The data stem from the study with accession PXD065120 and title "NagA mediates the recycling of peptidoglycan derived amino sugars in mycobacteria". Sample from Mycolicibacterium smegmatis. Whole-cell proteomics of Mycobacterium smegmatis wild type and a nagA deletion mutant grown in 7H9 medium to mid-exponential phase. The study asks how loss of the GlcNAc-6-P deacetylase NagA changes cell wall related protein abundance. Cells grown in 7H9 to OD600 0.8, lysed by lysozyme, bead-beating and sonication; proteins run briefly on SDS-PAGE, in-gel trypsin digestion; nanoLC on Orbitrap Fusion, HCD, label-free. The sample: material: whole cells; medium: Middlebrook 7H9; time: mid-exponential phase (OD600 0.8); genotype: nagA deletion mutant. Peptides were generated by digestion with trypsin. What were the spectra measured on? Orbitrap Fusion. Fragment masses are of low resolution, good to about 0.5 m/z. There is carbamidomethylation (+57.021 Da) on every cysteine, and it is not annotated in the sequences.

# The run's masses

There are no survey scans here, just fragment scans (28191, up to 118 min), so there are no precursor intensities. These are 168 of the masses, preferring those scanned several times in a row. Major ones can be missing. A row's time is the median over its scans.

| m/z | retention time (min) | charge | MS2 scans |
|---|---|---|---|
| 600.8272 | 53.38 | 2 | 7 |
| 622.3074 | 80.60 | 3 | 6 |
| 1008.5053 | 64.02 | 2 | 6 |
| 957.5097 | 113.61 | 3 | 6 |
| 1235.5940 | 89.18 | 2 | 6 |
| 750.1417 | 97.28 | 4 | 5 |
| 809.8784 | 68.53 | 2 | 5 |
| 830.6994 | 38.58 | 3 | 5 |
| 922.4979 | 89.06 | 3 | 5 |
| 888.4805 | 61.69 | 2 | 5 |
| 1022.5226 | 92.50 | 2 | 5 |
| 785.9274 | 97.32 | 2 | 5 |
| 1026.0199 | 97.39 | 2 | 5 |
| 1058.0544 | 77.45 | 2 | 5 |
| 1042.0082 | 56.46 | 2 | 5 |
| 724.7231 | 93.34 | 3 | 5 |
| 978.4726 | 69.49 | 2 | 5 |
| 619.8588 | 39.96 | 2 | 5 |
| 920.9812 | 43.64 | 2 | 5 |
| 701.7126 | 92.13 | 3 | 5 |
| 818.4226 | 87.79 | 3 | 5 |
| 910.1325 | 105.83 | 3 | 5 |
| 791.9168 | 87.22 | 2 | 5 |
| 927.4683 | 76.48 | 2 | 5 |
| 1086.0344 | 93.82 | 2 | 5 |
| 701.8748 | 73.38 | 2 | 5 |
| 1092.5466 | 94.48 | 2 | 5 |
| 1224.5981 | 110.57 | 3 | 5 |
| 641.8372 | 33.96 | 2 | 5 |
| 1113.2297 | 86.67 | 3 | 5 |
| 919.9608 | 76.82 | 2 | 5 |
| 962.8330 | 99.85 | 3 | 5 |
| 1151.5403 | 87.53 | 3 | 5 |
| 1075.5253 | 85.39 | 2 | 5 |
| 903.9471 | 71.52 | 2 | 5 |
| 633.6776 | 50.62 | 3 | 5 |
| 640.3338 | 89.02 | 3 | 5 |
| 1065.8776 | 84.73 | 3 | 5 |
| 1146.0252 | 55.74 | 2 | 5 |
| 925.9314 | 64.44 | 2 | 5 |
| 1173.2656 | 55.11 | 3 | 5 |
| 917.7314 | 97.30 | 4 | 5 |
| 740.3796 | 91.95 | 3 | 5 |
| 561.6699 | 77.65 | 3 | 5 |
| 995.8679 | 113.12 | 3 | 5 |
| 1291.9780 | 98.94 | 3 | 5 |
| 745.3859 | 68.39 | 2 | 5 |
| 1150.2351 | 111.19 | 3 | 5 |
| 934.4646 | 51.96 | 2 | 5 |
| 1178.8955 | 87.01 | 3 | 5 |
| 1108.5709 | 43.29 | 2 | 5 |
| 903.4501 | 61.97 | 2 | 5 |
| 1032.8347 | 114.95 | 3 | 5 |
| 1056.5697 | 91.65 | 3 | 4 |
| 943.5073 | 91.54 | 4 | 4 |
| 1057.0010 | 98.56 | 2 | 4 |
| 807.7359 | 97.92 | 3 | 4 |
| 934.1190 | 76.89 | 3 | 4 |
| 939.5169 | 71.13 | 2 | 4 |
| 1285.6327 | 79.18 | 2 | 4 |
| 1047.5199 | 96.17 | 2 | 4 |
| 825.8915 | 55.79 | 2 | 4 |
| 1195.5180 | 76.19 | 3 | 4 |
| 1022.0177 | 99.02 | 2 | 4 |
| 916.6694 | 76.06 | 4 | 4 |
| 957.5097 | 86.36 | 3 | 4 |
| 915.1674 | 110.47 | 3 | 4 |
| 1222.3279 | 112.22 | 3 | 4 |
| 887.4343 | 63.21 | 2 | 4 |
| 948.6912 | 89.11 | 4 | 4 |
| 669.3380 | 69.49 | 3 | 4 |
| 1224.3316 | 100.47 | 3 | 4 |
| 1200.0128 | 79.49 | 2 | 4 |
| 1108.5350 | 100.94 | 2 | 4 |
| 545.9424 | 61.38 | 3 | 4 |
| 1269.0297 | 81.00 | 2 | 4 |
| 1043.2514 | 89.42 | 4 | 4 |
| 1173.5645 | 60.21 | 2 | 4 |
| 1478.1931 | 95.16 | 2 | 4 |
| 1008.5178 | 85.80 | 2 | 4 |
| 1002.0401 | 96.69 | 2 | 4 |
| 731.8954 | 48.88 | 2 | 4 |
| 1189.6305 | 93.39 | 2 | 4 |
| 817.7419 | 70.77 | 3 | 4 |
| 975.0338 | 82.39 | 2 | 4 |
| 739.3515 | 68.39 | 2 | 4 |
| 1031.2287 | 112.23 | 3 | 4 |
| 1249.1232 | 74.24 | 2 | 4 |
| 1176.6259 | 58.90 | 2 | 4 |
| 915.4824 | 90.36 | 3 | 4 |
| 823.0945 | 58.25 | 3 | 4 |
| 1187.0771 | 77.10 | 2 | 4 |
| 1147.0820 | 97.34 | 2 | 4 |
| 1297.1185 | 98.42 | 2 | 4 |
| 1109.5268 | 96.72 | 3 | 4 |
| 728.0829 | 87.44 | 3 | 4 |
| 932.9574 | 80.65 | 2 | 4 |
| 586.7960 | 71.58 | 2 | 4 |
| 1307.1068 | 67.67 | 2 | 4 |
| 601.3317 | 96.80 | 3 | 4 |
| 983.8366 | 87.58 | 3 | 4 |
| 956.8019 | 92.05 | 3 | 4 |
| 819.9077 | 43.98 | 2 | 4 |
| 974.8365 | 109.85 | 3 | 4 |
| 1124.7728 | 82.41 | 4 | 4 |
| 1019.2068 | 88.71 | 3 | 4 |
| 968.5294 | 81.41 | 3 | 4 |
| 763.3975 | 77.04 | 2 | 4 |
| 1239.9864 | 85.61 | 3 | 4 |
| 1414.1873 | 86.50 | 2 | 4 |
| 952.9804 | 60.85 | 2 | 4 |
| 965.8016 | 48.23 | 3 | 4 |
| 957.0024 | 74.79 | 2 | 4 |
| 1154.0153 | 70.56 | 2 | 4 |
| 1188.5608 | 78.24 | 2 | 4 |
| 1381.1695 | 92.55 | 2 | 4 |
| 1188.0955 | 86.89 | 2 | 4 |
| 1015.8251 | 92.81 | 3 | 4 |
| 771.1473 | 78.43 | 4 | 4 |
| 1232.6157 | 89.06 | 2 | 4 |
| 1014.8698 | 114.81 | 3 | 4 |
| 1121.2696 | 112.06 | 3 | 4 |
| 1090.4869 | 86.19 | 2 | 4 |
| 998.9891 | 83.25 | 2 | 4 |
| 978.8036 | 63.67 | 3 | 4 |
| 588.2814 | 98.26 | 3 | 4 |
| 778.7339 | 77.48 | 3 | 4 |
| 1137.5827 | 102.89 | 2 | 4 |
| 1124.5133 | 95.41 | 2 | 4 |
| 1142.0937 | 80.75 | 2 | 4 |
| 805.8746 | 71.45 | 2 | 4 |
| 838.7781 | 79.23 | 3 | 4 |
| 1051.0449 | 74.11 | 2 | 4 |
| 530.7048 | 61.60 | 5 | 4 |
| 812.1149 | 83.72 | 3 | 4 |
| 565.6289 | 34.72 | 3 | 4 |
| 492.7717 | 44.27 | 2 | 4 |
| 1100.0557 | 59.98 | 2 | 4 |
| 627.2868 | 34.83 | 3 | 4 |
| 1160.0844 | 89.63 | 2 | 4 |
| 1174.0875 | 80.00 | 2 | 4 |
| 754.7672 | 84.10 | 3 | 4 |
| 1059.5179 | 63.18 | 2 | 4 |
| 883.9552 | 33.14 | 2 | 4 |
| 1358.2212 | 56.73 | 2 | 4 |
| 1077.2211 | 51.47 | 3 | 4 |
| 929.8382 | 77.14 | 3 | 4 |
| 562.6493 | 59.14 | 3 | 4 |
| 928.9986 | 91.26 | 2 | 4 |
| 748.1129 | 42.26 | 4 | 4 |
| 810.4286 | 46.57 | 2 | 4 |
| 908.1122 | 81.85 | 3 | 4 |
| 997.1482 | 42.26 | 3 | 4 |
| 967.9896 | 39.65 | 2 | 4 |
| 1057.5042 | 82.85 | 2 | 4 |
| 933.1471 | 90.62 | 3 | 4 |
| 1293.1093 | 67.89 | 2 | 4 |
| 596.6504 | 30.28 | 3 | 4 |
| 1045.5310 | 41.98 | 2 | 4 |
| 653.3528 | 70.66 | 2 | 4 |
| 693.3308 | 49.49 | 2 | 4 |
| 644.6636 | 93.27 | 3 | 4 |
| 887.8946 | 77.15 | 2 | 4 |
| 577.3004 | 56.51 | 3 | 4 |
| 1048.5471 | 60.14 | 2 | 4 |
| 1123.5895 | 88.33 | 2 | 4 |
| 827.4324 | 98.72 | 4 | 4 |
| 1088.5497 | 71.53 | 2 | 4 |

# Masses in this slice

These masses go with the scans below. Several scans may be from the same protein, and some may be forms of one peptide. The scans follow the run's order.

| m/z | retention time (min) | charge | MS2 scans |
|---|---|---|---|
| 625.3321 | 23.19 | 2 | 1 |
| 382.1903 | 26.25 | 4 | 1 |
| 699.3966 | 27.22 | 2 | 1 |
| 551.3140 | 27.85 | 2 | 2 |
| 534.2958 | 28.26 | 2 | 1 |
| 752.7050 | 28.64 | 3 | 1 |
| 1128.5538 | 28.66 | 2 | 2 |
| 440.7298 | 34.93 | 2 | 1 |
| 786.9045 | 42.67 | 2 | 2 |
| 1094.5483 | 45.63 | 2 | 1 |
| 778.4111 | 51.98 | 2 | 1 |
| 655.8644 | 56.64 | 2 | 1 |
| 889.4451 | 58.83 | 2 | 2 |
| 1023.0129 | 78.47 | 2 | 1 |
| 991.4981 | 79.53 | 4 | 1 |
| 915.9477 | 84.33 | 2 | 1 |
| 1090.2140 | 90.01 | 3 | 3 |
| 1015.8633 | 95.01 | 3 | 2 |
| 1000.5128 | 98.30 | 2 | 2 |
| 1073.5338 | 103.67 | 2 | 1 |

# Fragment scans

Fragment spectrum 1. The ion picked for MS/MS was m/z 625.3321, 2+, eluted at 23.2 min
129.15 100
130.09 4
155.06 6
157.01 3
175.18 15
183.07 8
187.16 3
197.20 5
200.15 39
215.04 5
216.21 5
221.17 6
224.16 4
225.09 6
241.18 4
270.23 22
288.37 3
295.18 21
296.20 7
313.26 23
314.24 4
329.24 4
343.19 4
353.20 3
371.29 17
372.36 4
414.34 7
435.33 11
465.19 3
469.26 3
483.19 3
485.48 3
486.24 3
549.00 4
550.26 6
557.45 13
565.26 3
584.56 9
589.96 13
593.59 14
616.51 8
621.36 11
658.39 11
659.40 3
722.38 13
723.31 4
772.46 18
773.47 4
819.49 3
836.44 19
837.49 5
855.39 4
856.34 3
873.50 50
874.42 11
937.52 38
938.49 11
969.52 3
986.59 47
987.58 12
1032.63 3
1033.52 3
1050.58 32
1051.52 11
What each peak is:
175.18	y1 +R
288.37	y2 +I
435.33	y3 +M(+15.99)
550.26	y4 +D
621.36	y5 +A
722.38	y6 +T
836.44	y7 +N
937.52	y8 +T
469.26	y8(2+)
1050.58	y9 +L
589.96	y10(2+) +K
200.15	b2 +AK
313.26	b3 +L
414.34	b4 +T
270.23	y2-H2O
819.49	y7-NH3
1032.63	y9-H2O
1033.52	y9-NH3
183.07	b2-NH3
295.18	b3-H2O
616.51	parent-H2O(2+)
723.31	y6 iso1
837.49	y7 iso1
938.49	y8 iso1
1051.52	y9 iso1
Call: AKLTNTADM(+15.99)IR [confident, 99%]

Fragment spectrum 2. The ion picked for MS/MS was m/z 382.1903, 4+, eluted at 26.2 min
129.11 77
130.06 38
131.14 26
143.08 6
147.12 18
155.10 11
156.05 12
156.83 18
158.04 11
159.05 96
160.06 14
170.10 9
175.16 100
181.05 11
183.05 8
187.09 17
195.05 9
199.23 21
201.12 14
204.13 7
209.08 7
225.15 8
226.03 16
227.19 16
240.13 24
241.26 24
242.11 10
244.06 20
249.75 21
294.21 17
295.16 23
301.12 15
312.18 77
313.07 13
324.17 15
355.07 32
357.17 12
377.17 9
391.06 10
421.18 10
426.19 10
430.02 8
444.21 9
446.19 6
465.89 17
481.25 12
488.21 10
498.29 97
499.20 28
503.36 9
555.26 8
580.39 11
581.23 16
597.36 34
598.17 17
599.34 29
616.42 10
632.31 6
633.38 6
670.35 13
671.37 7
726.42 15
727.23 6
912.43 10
What each peak is:
175.16	y1 +R
312.18	y2 +H
156.83	y2(2+)
498.29	y3 +W
249.75	y3(2+)
597.36	y4 +V
726.42	y5 +E
912.43	y7 +DA
357.17	b3 +LQD
294.21	y2-H2O
295.16	y2-NH3
481.25	y3-NH3
225.15	b2-NH3
159.05	imm W
499.20	y3 iso1
598.17	y4 iso1
727.23	y5 iso1
Call: LQDEKDAEVWHR [confident, 99%]

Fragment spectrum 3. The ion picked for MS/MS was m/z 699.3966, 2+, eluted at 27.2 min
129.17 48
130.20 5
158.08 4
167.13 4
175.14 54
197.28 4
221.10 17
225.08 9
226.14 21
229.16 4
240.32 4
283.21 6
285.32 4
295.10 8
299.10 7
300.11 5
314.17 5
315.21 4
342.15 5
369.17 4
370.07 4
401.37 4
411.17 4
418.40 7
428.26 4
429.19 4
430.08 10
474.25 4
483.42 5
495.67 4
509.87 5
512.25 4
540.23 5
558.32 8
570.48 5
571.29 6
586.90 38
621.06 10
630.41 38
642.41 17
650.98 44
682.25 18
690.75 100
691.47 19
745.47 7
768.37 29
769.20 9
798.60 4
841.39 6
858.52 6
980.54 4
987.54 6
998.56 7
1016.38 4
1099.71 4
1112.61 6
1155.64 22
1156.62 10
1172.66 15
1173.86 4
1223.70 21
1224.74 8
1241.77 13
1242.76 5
What each peak is:
175.14	y1 +R
418.40	y3 +SR
630.41	y5 +VL
745.47	y6 +D
858.52	y7 +L
430.08	y7(2+)
987.54	y8 +E
558.32	y9(2+) +Q
1172.66	y10 +G
586.90	y10(2+)
650.98	y11(2+) +K
226.14	b2 +PK
283.21	b3 +G
411.17	b4 +Q
540.23	b5 +E
768.37	b7 +LD
980.54	b9 +VL
1223.70	b11 +SR
158.08	y1-NH3
314.17	y2-NH3
1155.64	y10-NH3
512.25	a5
690.75	parent-H2O(2+)
769.20	b7 iso1
1156.62	y10-NH3 iso1
1224.74	b11 iso1
Call: PKGQELDVLSRR [confident, 99%]

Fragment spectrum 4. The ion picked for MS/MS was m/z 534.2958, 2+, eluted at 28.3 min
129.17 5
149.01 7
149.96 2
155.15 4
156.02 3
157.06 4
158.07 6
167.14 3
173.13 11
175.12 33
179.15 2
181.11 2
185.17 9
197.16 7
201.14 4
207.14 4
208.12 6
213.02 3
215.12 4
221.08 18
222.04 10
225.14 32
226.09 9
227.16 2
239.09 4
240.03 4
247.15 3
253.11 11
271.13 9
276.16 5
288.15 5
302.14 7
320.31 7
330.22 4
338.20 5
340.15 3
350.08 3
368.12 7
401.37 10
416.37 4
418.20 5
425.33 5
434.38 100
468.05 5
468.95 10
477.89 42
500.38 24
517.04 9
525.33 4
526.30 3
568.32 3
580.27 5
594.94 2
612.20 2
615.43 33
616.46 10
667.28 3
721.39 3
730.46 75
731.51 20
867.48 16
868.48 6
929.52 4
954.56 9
What each peak is:
175.12	y1 +R
288.15	y2 +I
401.37	y3 +I
500.38	y4 +V
615.43	y5 +D
730.46	y6 +D
867.48	y7 +H
434.38	y7(2+)
954.56	y8 +S
477.89	y8(2+)
201.14	b2 +LS
338.20	b3 +H
568.32	b5 +DD
667.28	b6 +V
157.06	y1-H2O
158.07	y1-NH3
271.13	y2-NH3
468.95	y8-H2O(2+)
320.31	b3-H2O
173.13	a2
525.33	parent-H2O(2+)
616.46	y5 iso1
731.51	y6 iso1
868.48	y7 iso1
Call: LSHDDVIIR [confident, 99%]

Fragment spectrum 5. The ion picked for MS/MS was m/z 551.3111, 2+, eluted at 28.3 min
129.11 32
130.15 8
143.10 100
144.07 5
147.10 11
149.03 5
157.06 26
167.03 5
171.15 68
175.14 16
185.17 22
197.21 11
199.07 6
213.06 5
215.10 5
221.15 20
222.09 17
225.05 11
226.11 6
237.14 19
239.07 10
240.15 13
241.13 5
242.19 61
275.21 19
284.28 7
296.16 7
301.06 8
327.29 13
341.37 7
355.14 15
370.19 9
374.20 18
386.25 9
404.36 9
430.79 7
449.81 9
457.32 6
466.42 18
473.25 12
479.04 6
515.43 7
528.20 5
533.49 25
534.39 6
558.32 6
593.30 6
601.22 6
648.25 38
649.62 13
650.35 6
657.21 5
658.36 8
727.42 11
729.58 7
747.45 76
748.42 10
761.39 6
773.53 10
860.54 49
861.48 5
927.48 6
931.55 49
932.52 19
What each peak is:
147.10	y1 +K
275.21	y2 +K
404.36	y3 +E
648.25	y5 +DE
747.45	y6 +V
374.20	y6(2+)
860.54	y7 +L
430.79	y7(2+)
931.55	y8 +A
466.42	y8(2+)
171.15	b2 +GL
242.19	b3 +A
355.14	b4 +L
129.11	y1-H2O
386.25	y3-H2O
143.10	a2
327.29	a4
748.42	y6 iso1
861.48	y7 iso1
932.52	y8 iso1
Call: GLALVDEEKK [confident, 99%]

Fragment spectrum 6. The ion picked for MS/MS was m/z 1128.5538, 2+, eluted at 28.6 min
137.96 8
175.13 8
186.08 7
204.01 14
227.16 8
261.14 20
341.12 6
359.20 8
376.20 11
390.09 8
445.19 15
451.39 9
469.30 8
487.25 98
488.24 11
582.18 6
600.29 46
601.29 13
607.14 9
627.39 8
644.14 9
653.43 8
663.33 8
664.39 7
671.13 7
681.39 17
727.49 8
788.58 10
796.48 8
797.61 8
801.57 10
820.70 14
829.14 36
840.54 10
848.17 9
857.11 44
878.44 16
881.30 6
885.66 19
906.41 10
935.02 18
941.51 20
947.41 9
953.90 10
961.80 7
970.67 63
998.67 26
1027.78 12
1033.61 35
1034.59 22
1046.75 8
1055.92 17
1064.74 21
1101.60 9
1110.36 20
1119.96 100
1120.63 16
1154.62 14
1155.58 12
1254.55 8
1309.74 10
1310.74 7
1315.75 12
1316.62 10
What each peak is:
204.01	y2 +GK
261.14	y3 +G
390.09	y4 +E
487.25	y5 +P
600.29	y6 +I
941.51	y9 +PED
1309.74	y12 +VLR
788.58	y14(2+) +HE
857.11	y15(2+) +H
906.41	y16(2+) +V
935.02	y17(2+) +G
970.67	y18(2+) +A
445.19	b5
681.39	b7 +VH
947.41	b9 +HE
1315.75	b12 +VLR
829.14	b15(2+) +PED
885.66	b16(2+) +I
998.67	b18(2+) +PE
186.08	y2-H2O
469.30	y5-H2O
582.18	y6-H2O
663.33	b7-H2O
653.43	a7
1119.96	parent-H2O(2+)
488.24	y5 iso1
601.29	y6 iso1
1310.74	y12 iso1
1316.62	b12 iso1
Call: NSDAGVHHEVLRPEDIPEGGK [confident, 99%]

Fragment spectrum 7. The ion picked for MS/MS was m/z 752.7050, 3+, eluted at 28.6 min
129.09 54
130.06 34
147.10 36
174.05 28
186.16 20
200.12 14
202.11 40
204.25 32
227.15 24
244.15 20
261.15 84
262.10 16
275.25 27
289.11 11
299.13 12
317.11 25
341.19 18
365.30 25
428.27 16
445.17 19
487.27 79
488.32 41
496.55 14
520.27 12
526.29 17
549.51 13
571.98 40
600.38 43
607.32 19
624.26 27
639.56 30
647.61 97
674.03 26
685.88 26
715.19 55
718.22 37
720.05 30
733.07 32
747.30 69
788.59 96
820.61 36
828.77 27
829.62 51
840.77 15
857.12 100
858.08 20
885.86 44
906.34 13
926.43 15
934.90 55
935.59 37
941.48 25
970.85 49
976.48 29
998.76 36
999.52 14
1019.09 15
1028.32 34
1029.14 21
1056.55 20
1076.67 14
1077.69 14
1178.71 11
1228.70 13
Same neutral mass as scan 6, in a different charge state and at about the same time. Recurring here: scan 6's y5, y6, y9, y14(2+), y15(2+), y16(2+), y17(2+) and y18(2+).
What each peak is:
147.10	y1 +K
204.25	y2 +G
261.15	y3 +G
487.27	y5 +PE
600.38	y6 +I
941.48	y9 +PED
549.51	y10(2+) +R
720.05	y13(2+) +EVL
788.59	y14(2+) +H
857.12	y15(2+) +H
906.34	y16(2+) +V
934.90	y17(2+) +G
970.85	y18(2+) +A
647.61	y18(3+)
1028.32	y19(2+) +D
685.88	y19(3+)
202.11	b2 +NS
317.11	b3 +D
445.17	b5 +AG
341.19	b7(2+) +VH
828.77	b15(2+)
885.86	b16(2+) +I
998.76	b18(2+) +PE
129.09	y1-H2O
186.16	y2-H2O
299.13	b3-H2O
174.05	a2
289.11	a3
244.15	y3-NH3 or y5(2+)
526.29	b6-H2O or y14(3+)
715.19	y7 or y20(3+)
Call: NSDAGVHHEVLRPEDIPEGGK [confident, 99%]

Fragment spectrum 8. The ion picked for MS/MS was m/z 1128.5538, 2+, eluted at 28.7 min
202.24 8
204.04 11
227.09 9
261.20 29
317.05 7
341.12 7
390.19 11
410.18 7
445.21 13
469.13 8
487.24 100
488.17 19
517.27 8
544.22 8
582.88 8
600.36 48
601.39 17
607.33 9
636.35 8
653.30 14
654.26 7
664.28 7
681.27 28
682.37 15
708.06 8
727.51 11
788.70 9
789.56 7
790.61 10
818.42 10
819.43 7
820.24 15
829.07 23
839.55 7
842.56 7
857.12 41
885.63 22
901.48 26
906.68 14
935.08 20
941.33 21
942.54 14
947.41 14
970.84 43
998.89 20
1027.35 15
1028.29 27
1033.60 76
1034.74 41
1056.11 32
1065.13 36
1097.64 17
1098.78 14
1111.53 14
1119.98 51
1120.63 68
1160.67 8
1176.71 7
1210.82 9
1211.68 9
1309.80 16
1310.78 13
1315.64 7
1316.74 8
The same precursor as scan 6 and at about the same time. The peaks in common include scan 6's y6, y9, y12, y14(2+), y15(2+), y16(2+), y17(2+) and y18(2+).
What each peak is:
204.04	y2 +GK
261.20	y3 +G
390.19	y4 +E
487.24	y5 +P
600.36	y6 +I
941.33	y9 +PED
1097.64	y10 +R
1309.80	y12 +VL
788.70	y14(2+) +HE
857.12	y15(2+) +H
906.68	y16(2+) +V
935.08	y17(2+) +G
970.84	y18(2+) +A
1028.29	y19(2+) +D
202.24	b2 +NS
317.05	b3 +D
445.21	b5 +AG
544.22	b6 +V
681.27	b7 +H
818.42	b8 +H
947.41	b9 +E
1315.64	b12 +VLR
829.07	b15(2+) +PED
885.63	b16(2+) +I
469.13	y5-H2O
664.28	b7-NH3
653.30	a7
1119.98	parent-H2O(2+)
488.17	y5 iso1
601.39	y6 iso1
682.37	b7 iso1
1098.78	y10 iso1
1310.78	y12 iso1
Call: NSDAGVHHEVLRPEDIPEGGK [confident, 99%]

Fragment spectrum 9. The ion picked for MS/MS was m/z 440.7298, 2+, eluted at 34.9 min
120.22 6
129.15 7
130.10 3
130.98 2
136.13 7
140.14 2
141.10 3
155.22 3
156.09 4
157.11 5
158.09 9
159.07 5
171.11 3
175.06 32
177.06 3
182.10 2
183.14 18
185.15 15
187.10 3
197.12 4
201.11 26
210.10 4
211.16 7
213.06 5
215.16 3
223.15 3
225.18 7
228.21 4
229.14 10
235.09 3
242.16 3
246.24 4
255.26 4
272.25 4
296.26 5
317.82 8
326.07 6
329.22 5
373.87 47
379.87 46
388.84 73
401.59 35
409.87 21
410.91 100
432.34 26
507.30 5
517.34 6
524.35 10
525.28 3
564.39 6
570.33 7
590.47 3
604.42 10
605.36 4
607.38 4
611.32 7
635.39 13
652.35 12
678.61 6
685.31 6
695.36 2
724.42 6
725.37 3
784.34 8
What each peak is:
175.06	y1 +R
246.24	y2 +A
652.35	y6
229.14	b2 +EV
635.39	b6
157.11	y1-H2O
158.09	y1-NH3
228.21	y2-H2O
211.16	b2-H2O
201.11	a2
272.25	a3
136.13	imm Y
Call: EVATYAAR [fairly confident, 90%]

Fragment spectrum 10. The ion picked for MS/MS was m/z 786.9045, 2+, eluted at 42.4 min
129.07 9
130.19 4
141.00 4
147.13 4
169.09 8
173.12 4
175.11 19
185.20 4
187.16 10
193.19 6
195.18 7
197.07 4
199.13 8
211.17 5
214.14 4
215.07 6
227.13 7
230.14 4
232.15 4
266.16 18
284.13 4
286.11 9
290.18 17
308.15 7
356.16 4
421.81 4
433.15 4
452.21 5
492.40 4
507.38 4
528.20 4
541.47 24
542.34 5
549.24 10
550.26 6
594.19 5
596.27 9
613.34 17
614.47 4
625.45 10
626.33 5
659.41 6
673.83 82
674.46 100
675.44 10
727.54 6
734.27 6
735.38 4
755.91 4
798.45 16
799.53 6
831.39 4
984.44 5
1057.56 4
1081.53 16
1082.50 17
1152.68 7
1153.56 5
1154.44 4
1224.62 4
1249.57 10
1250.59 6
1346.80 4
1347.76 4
What each peak is:
175.11	y1 +R
290.18	y2 +D
613.34	y5 +PPE
798.45	y7 +AN
984.44	y9 +AD
1081.53	y10 +P
541.47	y10(2+)
1152.68	y11 +A
1249.57	y12 +P
625.45	y12(2+)
1346.80	y13 +P
673.83	y13(2+)
227.13	b2 +IL
492.40	b5 +PPA
1057.56	b11
596.27	y5-NH3
199.13	a2
614.47	y5 iso1
799.53	y7 iso1
1153.56	y11 iso1
1250.59	y12 iso1
1347.76	y13 iso1
Call: ILPPAPADANPPEDR [confident, 99%]

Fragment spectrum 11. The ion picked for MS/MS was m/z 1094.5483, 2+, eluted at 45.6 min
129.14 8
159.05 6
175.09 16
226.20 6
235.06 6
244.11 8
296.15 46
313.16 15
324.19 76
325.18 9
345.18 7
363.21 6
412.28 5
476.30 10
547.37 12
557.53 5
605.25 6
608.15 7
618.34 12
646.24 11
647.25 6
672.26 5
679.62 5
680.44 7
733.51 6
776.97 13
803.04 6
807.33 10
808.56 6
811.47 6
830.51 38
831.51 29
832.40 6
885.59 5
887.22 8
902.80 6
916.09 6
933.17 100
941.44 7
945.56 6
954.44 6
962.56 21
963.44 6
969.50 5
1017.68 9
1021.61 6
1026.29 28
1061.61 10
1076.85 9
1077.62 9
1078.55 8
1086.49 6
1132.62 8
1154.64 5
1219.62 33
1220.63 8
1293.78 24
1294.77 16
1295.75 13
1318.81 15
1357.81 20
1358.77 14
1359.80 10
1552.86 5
What each peak is:
175.09	y1 +R
476.30	y4 +SLT
605.25	y5 +E
962.56	y9
1061.61	y10 +V
1132.62	y11 +A
1219.62	y12 +S
1318.81	y13 +V
1552.86	y15 +PH
776.97	y15(2+)
933.17	y18(2+) +PQS
1026.29	y19(2+) +W
324.19	b2 +HW
733.51	b6
969.50	b8 +HV
830.51	y8-H2O
945.56	y9-NH3
811.47	y16-H2O(2+)
618.34	b5-H2O
296.15	a2
941.44	a8
159.05	imm W
963.44	y9 iso1
1220.63	y12 iso1
Call: HWPQSPHVSAVNSGVESLTR [confident, 99%]

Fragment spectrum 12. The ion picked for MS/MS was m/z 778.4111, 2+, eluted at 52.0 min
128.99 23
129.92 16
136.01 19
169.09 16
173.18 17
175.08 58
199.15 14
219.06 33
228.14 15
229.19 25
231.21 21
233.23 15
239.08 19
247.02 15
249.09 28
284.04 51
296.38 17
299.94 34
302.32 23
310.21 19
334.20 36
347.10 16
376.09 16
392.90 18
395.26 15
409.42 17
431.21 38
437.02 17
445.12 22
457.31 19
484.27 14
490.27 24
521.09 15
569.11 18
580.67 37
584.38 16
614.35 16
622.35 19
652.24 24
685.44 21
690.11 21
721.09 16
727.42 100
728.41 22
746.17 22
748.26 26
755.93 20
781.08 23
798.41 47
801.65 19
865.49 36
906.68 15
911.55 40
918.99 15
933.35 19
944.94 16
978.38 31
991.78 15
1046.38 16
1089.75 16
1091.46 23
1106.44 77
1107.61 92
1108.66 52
What each peak is:
175.08	y1 +R
727.42	y7
798.41	y8 +A
911.55	y9 +L
1107.61	y11 +PV
284.04	b3-H2O
431.21	b4-H2O
173.18	a2
728.41	y7 iso1
1108.66	y11 iso1
Call: EATM(+15.99)PVLAPGSTPLR [fairly confident, 90%]

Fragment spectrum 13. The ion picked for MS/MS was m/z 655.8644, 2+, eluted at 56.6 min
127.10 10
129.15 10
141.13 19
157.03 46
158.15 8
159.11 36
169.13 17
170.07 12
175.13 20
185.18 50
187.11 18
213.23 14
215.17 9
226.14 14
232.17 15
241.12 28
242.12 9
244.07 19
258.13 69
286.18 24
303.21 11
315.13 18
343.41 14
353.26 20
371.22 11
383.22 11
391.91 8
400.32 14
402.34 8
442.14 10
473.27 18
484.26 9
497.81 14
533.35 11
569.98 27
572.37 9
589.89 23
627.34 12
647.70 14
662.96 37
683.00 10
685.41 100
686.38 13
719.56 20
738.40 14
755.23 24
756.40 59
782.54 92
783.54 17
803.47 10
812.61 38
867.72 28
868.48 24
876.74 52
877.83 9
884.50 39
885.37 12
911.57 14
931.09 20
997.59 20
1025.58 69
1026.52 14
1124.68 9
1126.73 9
What each peak is:
175.13	y1 +R
303.21	y2 +Q
402.34	y3 +V
473.27	y4 +A
572.37	y5 +V
685.41	y6 +I
343.41	y6(2+)
782.54	y7 +P
391.91	y7(2+)
911.57	y8 +E
1025.58	y9 +N
1124.68	y10 +V
286.18	b2 +WV
400.32	b3 +N
157.03	y1-H2O
383.22	b3-NH3
258.13	a2
686.38	y6 iso1
783.54	y7 iso1
1026.52	y9 iso1
Call: WVNEPIVAVQR [confident, 99%]

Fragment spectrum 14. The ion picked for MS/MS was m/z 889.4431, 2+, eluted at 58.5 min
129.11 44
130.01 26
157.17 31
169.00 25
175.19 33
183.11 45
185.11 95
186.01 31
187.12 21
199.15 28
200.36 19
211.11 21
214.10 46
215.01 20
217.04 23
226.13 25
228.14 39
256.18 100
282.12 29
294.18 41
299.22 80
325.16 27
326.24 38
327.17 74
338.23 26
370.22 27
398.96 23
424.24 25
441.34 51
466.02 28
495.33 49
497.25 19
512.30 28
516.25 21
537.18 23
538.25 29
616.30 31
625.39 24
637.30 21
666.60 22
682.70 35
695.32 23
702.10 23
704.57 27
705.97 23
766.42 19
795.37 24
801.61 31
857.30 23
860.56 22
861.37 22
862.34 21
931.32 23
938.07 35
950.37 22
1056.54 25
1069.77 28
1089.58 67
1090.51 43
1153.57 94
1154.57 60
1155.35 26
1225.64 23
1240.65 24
What each peak is:
294.18	y2 +FK
538.25	y4 +ED
637.30	y5 +V
1056.54	y9
1153.57	y10 +P
185.11	b2 +IA
256.18	b3 +A
327.17	b4 +A
625.39	b7 +LNA
1240.65	b13
129.11	y1-H2O
157.17	a2
228.14	a3
299.22	a4
1154.57	y10 iso1
Call: IAAALNAPGM(+15.99)TNVEDFK [confident, 98%]

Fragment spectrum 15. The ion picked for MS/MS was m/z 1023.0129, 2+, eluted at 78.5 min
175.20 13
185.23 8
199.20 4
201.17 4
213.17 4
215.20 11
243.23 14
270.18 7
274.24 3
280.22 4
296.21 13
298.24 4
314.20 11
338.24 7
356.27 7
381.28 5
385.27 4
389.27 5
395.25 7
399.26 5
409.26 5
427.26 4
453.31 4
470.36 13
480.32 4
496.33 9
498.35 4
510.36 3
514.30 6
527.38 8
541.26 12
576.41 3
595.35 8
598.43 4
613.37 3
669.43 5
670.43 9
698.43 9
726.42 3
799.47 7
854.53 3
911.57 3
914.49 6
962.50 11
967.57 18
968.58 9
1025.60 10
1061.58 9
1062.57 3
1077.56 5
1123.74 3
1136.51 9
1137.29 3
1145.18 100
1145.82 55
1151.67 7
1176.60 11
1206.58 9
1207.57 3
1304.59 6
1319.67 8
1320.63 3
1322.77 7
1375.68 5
What each peak is:
175.20	y1 +R
389.27	y3 +TL
962.50	y8
1077.56	y9 +D
1206.58	y10 +E
1319.67	y11 +I
213.17	b2 +DP
314.20	b3 +T
514.30	b5 +VT
613.37	b6 +V
726.42	b7 +L
968.58	b9 +IE
270.18	y2-H2O
296.21	b3-H2O
395.25	b4-H2O
496.33	b5-H2O
595.35	b6-H2O
185.23	a2
385.27	a4
698.43	a7
1207.57	y10 iso1
1320.63	y11 iso1
Call: DPTVTVLIEDGHTYDTLR [confident, 99%]

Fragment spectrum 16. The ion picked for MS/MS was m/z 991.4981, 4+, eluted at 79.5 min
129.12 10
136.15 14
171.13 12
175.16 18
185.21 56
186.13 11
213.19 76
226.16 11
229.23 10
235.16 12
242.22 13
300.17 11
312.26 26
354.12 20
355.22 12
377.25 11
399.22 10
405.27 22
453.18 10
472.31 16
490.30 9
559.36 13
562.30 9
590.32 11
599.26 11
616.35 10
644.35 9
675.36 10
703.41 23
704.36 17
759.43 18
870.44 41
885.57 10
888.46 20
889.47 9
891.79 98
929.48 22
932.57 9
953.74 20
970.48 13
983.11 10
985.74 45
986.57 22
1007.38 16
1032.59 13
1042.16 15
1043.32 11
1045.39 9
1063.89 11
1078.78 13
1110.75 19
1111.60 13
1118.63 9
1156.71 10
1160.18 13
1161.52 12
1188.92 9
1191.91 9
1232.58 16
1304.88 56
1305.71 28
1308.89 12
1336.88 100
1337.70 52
What each peak is:
175.16	y1 +R
472.31	y4 +PAE
559.36	y5 +S
759.43	y7 +SI
888.46	y8 +E
1161.52	y11 +SAD
1232.58	y12 +A
985.74	y18(2+)
1042.16	y19(2+) +L
1160.18	y21(2+) +VH
1336.88	y24(2+) +PQQ
891.79	y24(3+)
1007.38	y27(3+) +AYI
213.19	b2 +IV
312.26	b3 +V
870.44	y8-H2O
185.21	a2
1110.75	b20(2+) or y20(2+)
136.15	imm Y
889.47	y8 iso1
Call: IVVANNYGIAYIPQQVHLPEQVHM(+15.99)ASADESISPAER [confident, 99%]

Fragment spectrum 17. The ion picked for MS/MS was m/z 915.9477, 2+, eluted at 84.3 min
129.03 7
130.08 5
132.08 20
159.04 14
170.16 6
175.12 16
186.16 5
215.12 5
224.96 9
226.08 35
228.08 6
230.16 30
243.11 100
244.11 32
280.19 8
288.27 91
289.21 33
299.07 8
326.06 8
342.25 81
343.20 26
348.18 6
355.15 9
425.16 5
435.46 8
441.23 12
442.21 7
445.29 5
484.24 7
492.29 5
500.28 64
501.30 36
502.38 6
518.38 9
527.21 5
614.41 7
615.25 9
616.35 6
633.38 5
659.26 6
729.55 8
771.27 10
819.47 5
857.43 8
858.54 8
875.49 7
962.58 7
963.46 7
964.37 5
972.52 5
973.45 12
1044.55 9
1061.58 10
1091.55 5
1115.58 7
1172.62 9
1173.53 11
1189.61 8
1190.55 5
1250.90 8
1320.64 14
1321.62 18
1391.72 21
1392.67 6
What each peak is:
175.12	y1 +R
288.27	y2 +L
500.28	y4 +PD
615.25	y5 +D
857.43	y7 +EL
972.52	y8 +D
1172.62	y10 +EA
243.11	b2 +NQ
342.25	b3 +V
441.23	b4 +V
659.26	b6 +AF
224.96	b2-H2O
226.08	b2-NH3
771.27	b7-NH3
215.12	a2
484.24	a5
Call: NQVVAFEADELDPDLR [confident, 99%]

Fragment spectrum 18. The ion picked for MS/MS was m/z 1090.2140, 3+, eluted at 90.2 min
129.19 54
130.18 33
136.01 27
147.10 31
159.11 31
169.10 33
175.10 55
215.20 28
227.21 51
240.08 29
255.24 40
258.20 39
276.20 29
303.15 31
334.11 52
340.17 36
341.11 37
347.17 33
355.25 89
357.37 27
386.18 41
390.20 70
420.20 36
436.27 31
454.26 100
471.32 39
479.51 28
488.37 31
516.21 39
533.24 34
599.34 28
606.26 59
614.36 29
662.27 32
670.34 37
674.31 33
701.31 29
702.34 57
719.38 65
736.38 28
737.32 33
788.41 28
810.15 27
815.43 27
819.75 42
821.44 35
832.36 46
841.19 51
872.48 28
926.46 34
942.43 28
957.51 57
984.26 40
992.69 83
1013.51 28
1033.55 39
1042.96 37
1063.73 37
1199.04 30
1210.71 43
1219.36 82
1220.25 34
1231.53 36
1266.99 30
What each peak is:
147.10	y1 +K
276.20	y2 +E
390.20	y3 +N
606.26	y5 +TD
957.51	y8 +HTL
479.51	y8(2+)
736.38	y12(2+)
992.69	y17(2+)
662.27	y17(3+)
1219.36	y21(2+)
215.20	b2 +LT
386.18	b4 +GN
533.24	b5 +F
832.36	b7 +WL
1063.73	b19(2+)
815.43	b7-NH3
701.31	b6-H2O or y6-H2O
702.34	b6-NH3 or y6-NH3
719.38	y6 or b6
159.11	imm W
Call: LTGNFWLPEKVPVSNDIQSWHTLTDNEK [fairly confident, 90%]

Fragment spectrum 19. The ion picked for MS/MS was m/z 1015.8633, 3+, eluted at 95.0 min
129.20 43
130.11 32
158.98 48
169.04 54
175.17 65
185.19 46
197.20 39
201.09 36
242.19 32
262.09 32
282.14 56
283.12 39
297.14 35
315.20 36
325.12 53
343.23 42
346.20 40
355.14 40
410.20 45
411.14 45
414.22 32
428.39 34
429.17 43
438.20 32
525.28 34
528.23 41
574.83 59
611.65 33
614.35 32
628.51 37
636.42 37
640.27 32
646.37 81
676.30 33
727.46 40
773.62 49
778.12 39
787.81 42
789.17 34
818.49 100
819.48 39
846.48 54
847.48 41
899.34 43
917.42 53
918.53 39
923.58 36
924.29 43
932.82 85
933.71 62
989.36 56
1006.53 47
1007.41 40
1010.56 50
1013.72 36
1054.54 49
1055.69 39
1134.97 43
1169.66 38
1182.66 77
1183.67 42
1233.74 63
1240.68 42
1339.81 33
What each peak is:
175.17	y1 +R
262.09	y2 +S
646.37	y6
818.49	y8 +GD
917.42	y9 +V
1054.54	y10 +H
1169.66	y11 +D
1240.68	y12 +A
1339.81	y13 +V
932.82	y18(2+)
989.36	y19(2+) +L
343.23	b4
1182.66	b11
819.48	y8 iso1
918.53	y9 iso1
1055.69	y10 iso1
1183.67	b11 iso1
Call: GATLLAHNYQLPAIQDVADHVGDSLALSR [confident, 98%]

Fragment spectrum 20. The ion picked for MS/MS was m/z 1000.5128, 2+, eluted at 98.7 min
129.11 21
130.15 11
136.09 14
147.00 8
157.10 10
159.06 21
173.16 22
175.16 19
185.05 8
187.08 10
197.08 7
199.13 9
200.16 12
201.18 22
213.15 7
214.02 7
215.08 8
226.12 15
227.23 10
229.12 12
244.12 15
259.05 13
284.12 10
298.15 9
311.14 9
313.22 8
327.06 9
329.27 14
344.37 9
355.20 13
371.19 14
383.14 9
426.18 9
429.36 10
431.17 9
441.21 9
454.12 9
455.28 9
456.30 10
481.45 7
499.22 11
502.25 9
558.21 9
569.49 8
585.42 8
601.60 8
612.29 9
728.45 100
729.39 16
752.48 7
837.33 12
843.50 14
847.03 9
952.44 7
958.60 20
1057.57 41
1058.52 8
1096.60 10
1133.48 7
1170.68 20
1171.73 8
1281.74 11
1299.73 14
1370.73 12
What each peak is:
175.16	y1 +R
502.25	y4 +TLL
728.45	y6 +PE
843.50	y7 +D
958.60	y8 +D
1057.57	y9 +V
1170.68	y10 +I
1299.73	y11 +E
1370.73	y12 +A
157.10	b2 +GV
244.12	b3 +S
1281.74	y11-H2O
226.12	b3-H2O
612.29	b7-H2O
129.11	a2
329.27	a4
729.39	y6 iso1
1058.52	y9 iso1
1171.73	y10 iso1
Call: GVSIDGTAEIVDDPETLLR [confident, 99%]

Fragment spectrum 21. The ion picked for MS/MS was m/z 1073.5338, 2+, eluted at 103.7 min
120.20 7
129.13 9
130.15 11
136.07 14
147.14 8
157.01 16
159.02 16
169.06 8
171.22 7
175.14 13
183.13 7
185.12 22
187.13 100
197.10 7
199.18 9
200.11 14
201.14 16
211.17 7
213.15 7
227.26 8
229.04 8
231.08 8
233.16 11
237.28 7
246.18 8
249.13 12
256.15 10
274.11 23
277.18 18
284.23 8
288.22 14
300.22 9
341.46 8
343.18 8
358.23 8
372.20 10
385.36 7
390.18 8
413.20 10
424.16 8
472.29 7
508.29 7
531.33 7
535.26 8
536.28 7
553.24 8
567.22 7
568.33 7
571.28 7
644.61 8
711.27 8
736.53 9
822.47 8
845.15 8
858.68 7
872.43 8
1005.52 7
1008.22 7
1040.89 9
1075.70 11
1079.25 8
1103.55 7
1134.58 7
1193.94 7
What each peak is:
187.13	y2 +PA
274.11	y3 +S
277.18	b2 +EF
390.18	b3 +I
553.24	b4 +Y
1103.55	b8
169.06	y2-H2O
256.15	y3-H2O
372.20	b3-H2O
535.26	b4-H2O
249.13	a2
711.27	a5
1075.70	a8
120.20	imm F
136.07	imm Y
159.02	imm W
Call: EFIYWQHVGQLTADALSPA [confident, 99%]

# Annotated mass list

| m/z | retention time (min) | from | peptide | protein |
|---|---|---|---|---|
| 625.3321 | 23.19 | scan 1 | AKLTNTADM(+15.99)IR | nrdF2 |
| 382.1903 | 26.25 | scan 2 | LQDEKDAEVWHR | nrdF2 |
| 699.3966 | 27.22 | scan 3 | PKGQELDVLSRR | Helix-turn-helix motif (A0R2J4) |
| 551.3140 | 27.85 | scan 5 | GLALVDEEKK | nrdF2 |
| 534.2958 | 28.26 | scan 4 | LSHDDVIIR | Helix-turn-helix motif (A0R2J4) |
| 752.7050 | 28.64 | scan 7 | NSDAGVHHEVLRPEDIPEGGK | ESX-1 secretion-associated protein EspK (A0QNK1) |
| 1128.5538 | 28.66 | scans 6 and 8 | NSDAGVHHEVLRPEDIPEGGK | ESX-1 secretion-associated protein EspK (A0QNK1) |
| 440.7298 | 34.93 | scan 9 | EVATYAAR | Glycerol-3-phosphate dehydrogenase (A0QT70) |
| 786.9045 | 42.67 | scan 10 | ILPPAPADANPPEDR | ESX-1 secretion-associated protein EspK (A0QNK1) |
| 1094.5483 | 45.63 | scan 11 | HWPQSPHVSAVNSGVESLTR | Short-chain dehydrogenase/reductase SDR (I7GCW9) |
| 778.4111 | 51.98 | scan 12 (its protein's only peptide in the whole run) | EATM(+15.99)PVLAPGSTPLR | Secreted protein (A0R5I4) (rests on one peptide) |
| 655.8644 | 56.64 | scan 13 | WVNEPIVAVQR | ESX-1 secretion-associated protein EspK (A0QNK1) |
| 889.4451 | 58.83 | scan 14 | IAAALNAPGM(+15.99)TNVEDFK | ESX-1 secretion-associated protein EspK (A0QNK1) |
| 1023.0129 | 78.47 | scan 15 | DPTVTVLIEDGHTYDTLR | Pyridoxamine 5'-phosphate oxidase family protein (A0QNH8) |
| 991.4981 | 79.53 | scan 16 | IVVANNYGIAYIPQQVHLPEQVHM(+15.99)ASADESISPAER | ESX-1 secretion-associated protein EspK (A0QNK1) |
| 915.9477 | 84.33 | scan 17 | NQVVAFEADELDPDLR | Helix-turn-helix motif (A0R2J4) |
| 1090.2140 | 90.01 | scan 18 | LTGNFWLPEKVPVSNDIQSWHTLTDNEK | nrdF2 |
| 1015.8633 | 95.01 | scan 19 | GATLLAHNYQLPAIQDVADHVGDSLALSR | nadA |
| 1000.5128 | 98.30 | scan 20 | GVSIDGTAEIVDDPETLLR | Pyridoxamine 5'-phosphate oxidase family protein (A0QNH8) |
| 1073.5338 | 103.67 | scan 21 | EFIYWQHVGQLTADALSPA | ESX-1 secretion-associated protein EspK (A0QNK1) |

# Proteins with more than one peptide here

- Scans 1, 2, 5 and 18: 4 peptides of Ribonucleoside-diphosphate reductase subunit beta (nrdF2, I7FIW0). These scans cover residues 19-58, 181-191 and 211-220 of its 324 residues.
- Scans 3, 4 and 17: 3 peptides of Helix-turn-helix motif (MSMEG_5136, A0R2J4). These scans cover residues 2-13, 44-52 and 65-80 of its 150 residues.
- Scans 6, 7, 8, 10, 13, 14, 16 and 21: 6 peptides of ESX-1 secretion-associated protein EspK (MSMEG_0071, A0QNK1). These scans cover residues 519-535, 548-583, 586-596, 617-637, 666-680 and 737-755 of its 755 residues.
- Scans 15 and 20: 2 peptides of Pyridoxamine 5'-phosphate oxidase family protein (MSMEG_0048, A0QNH8). These scans cover residues 68-104 of its 167 residues.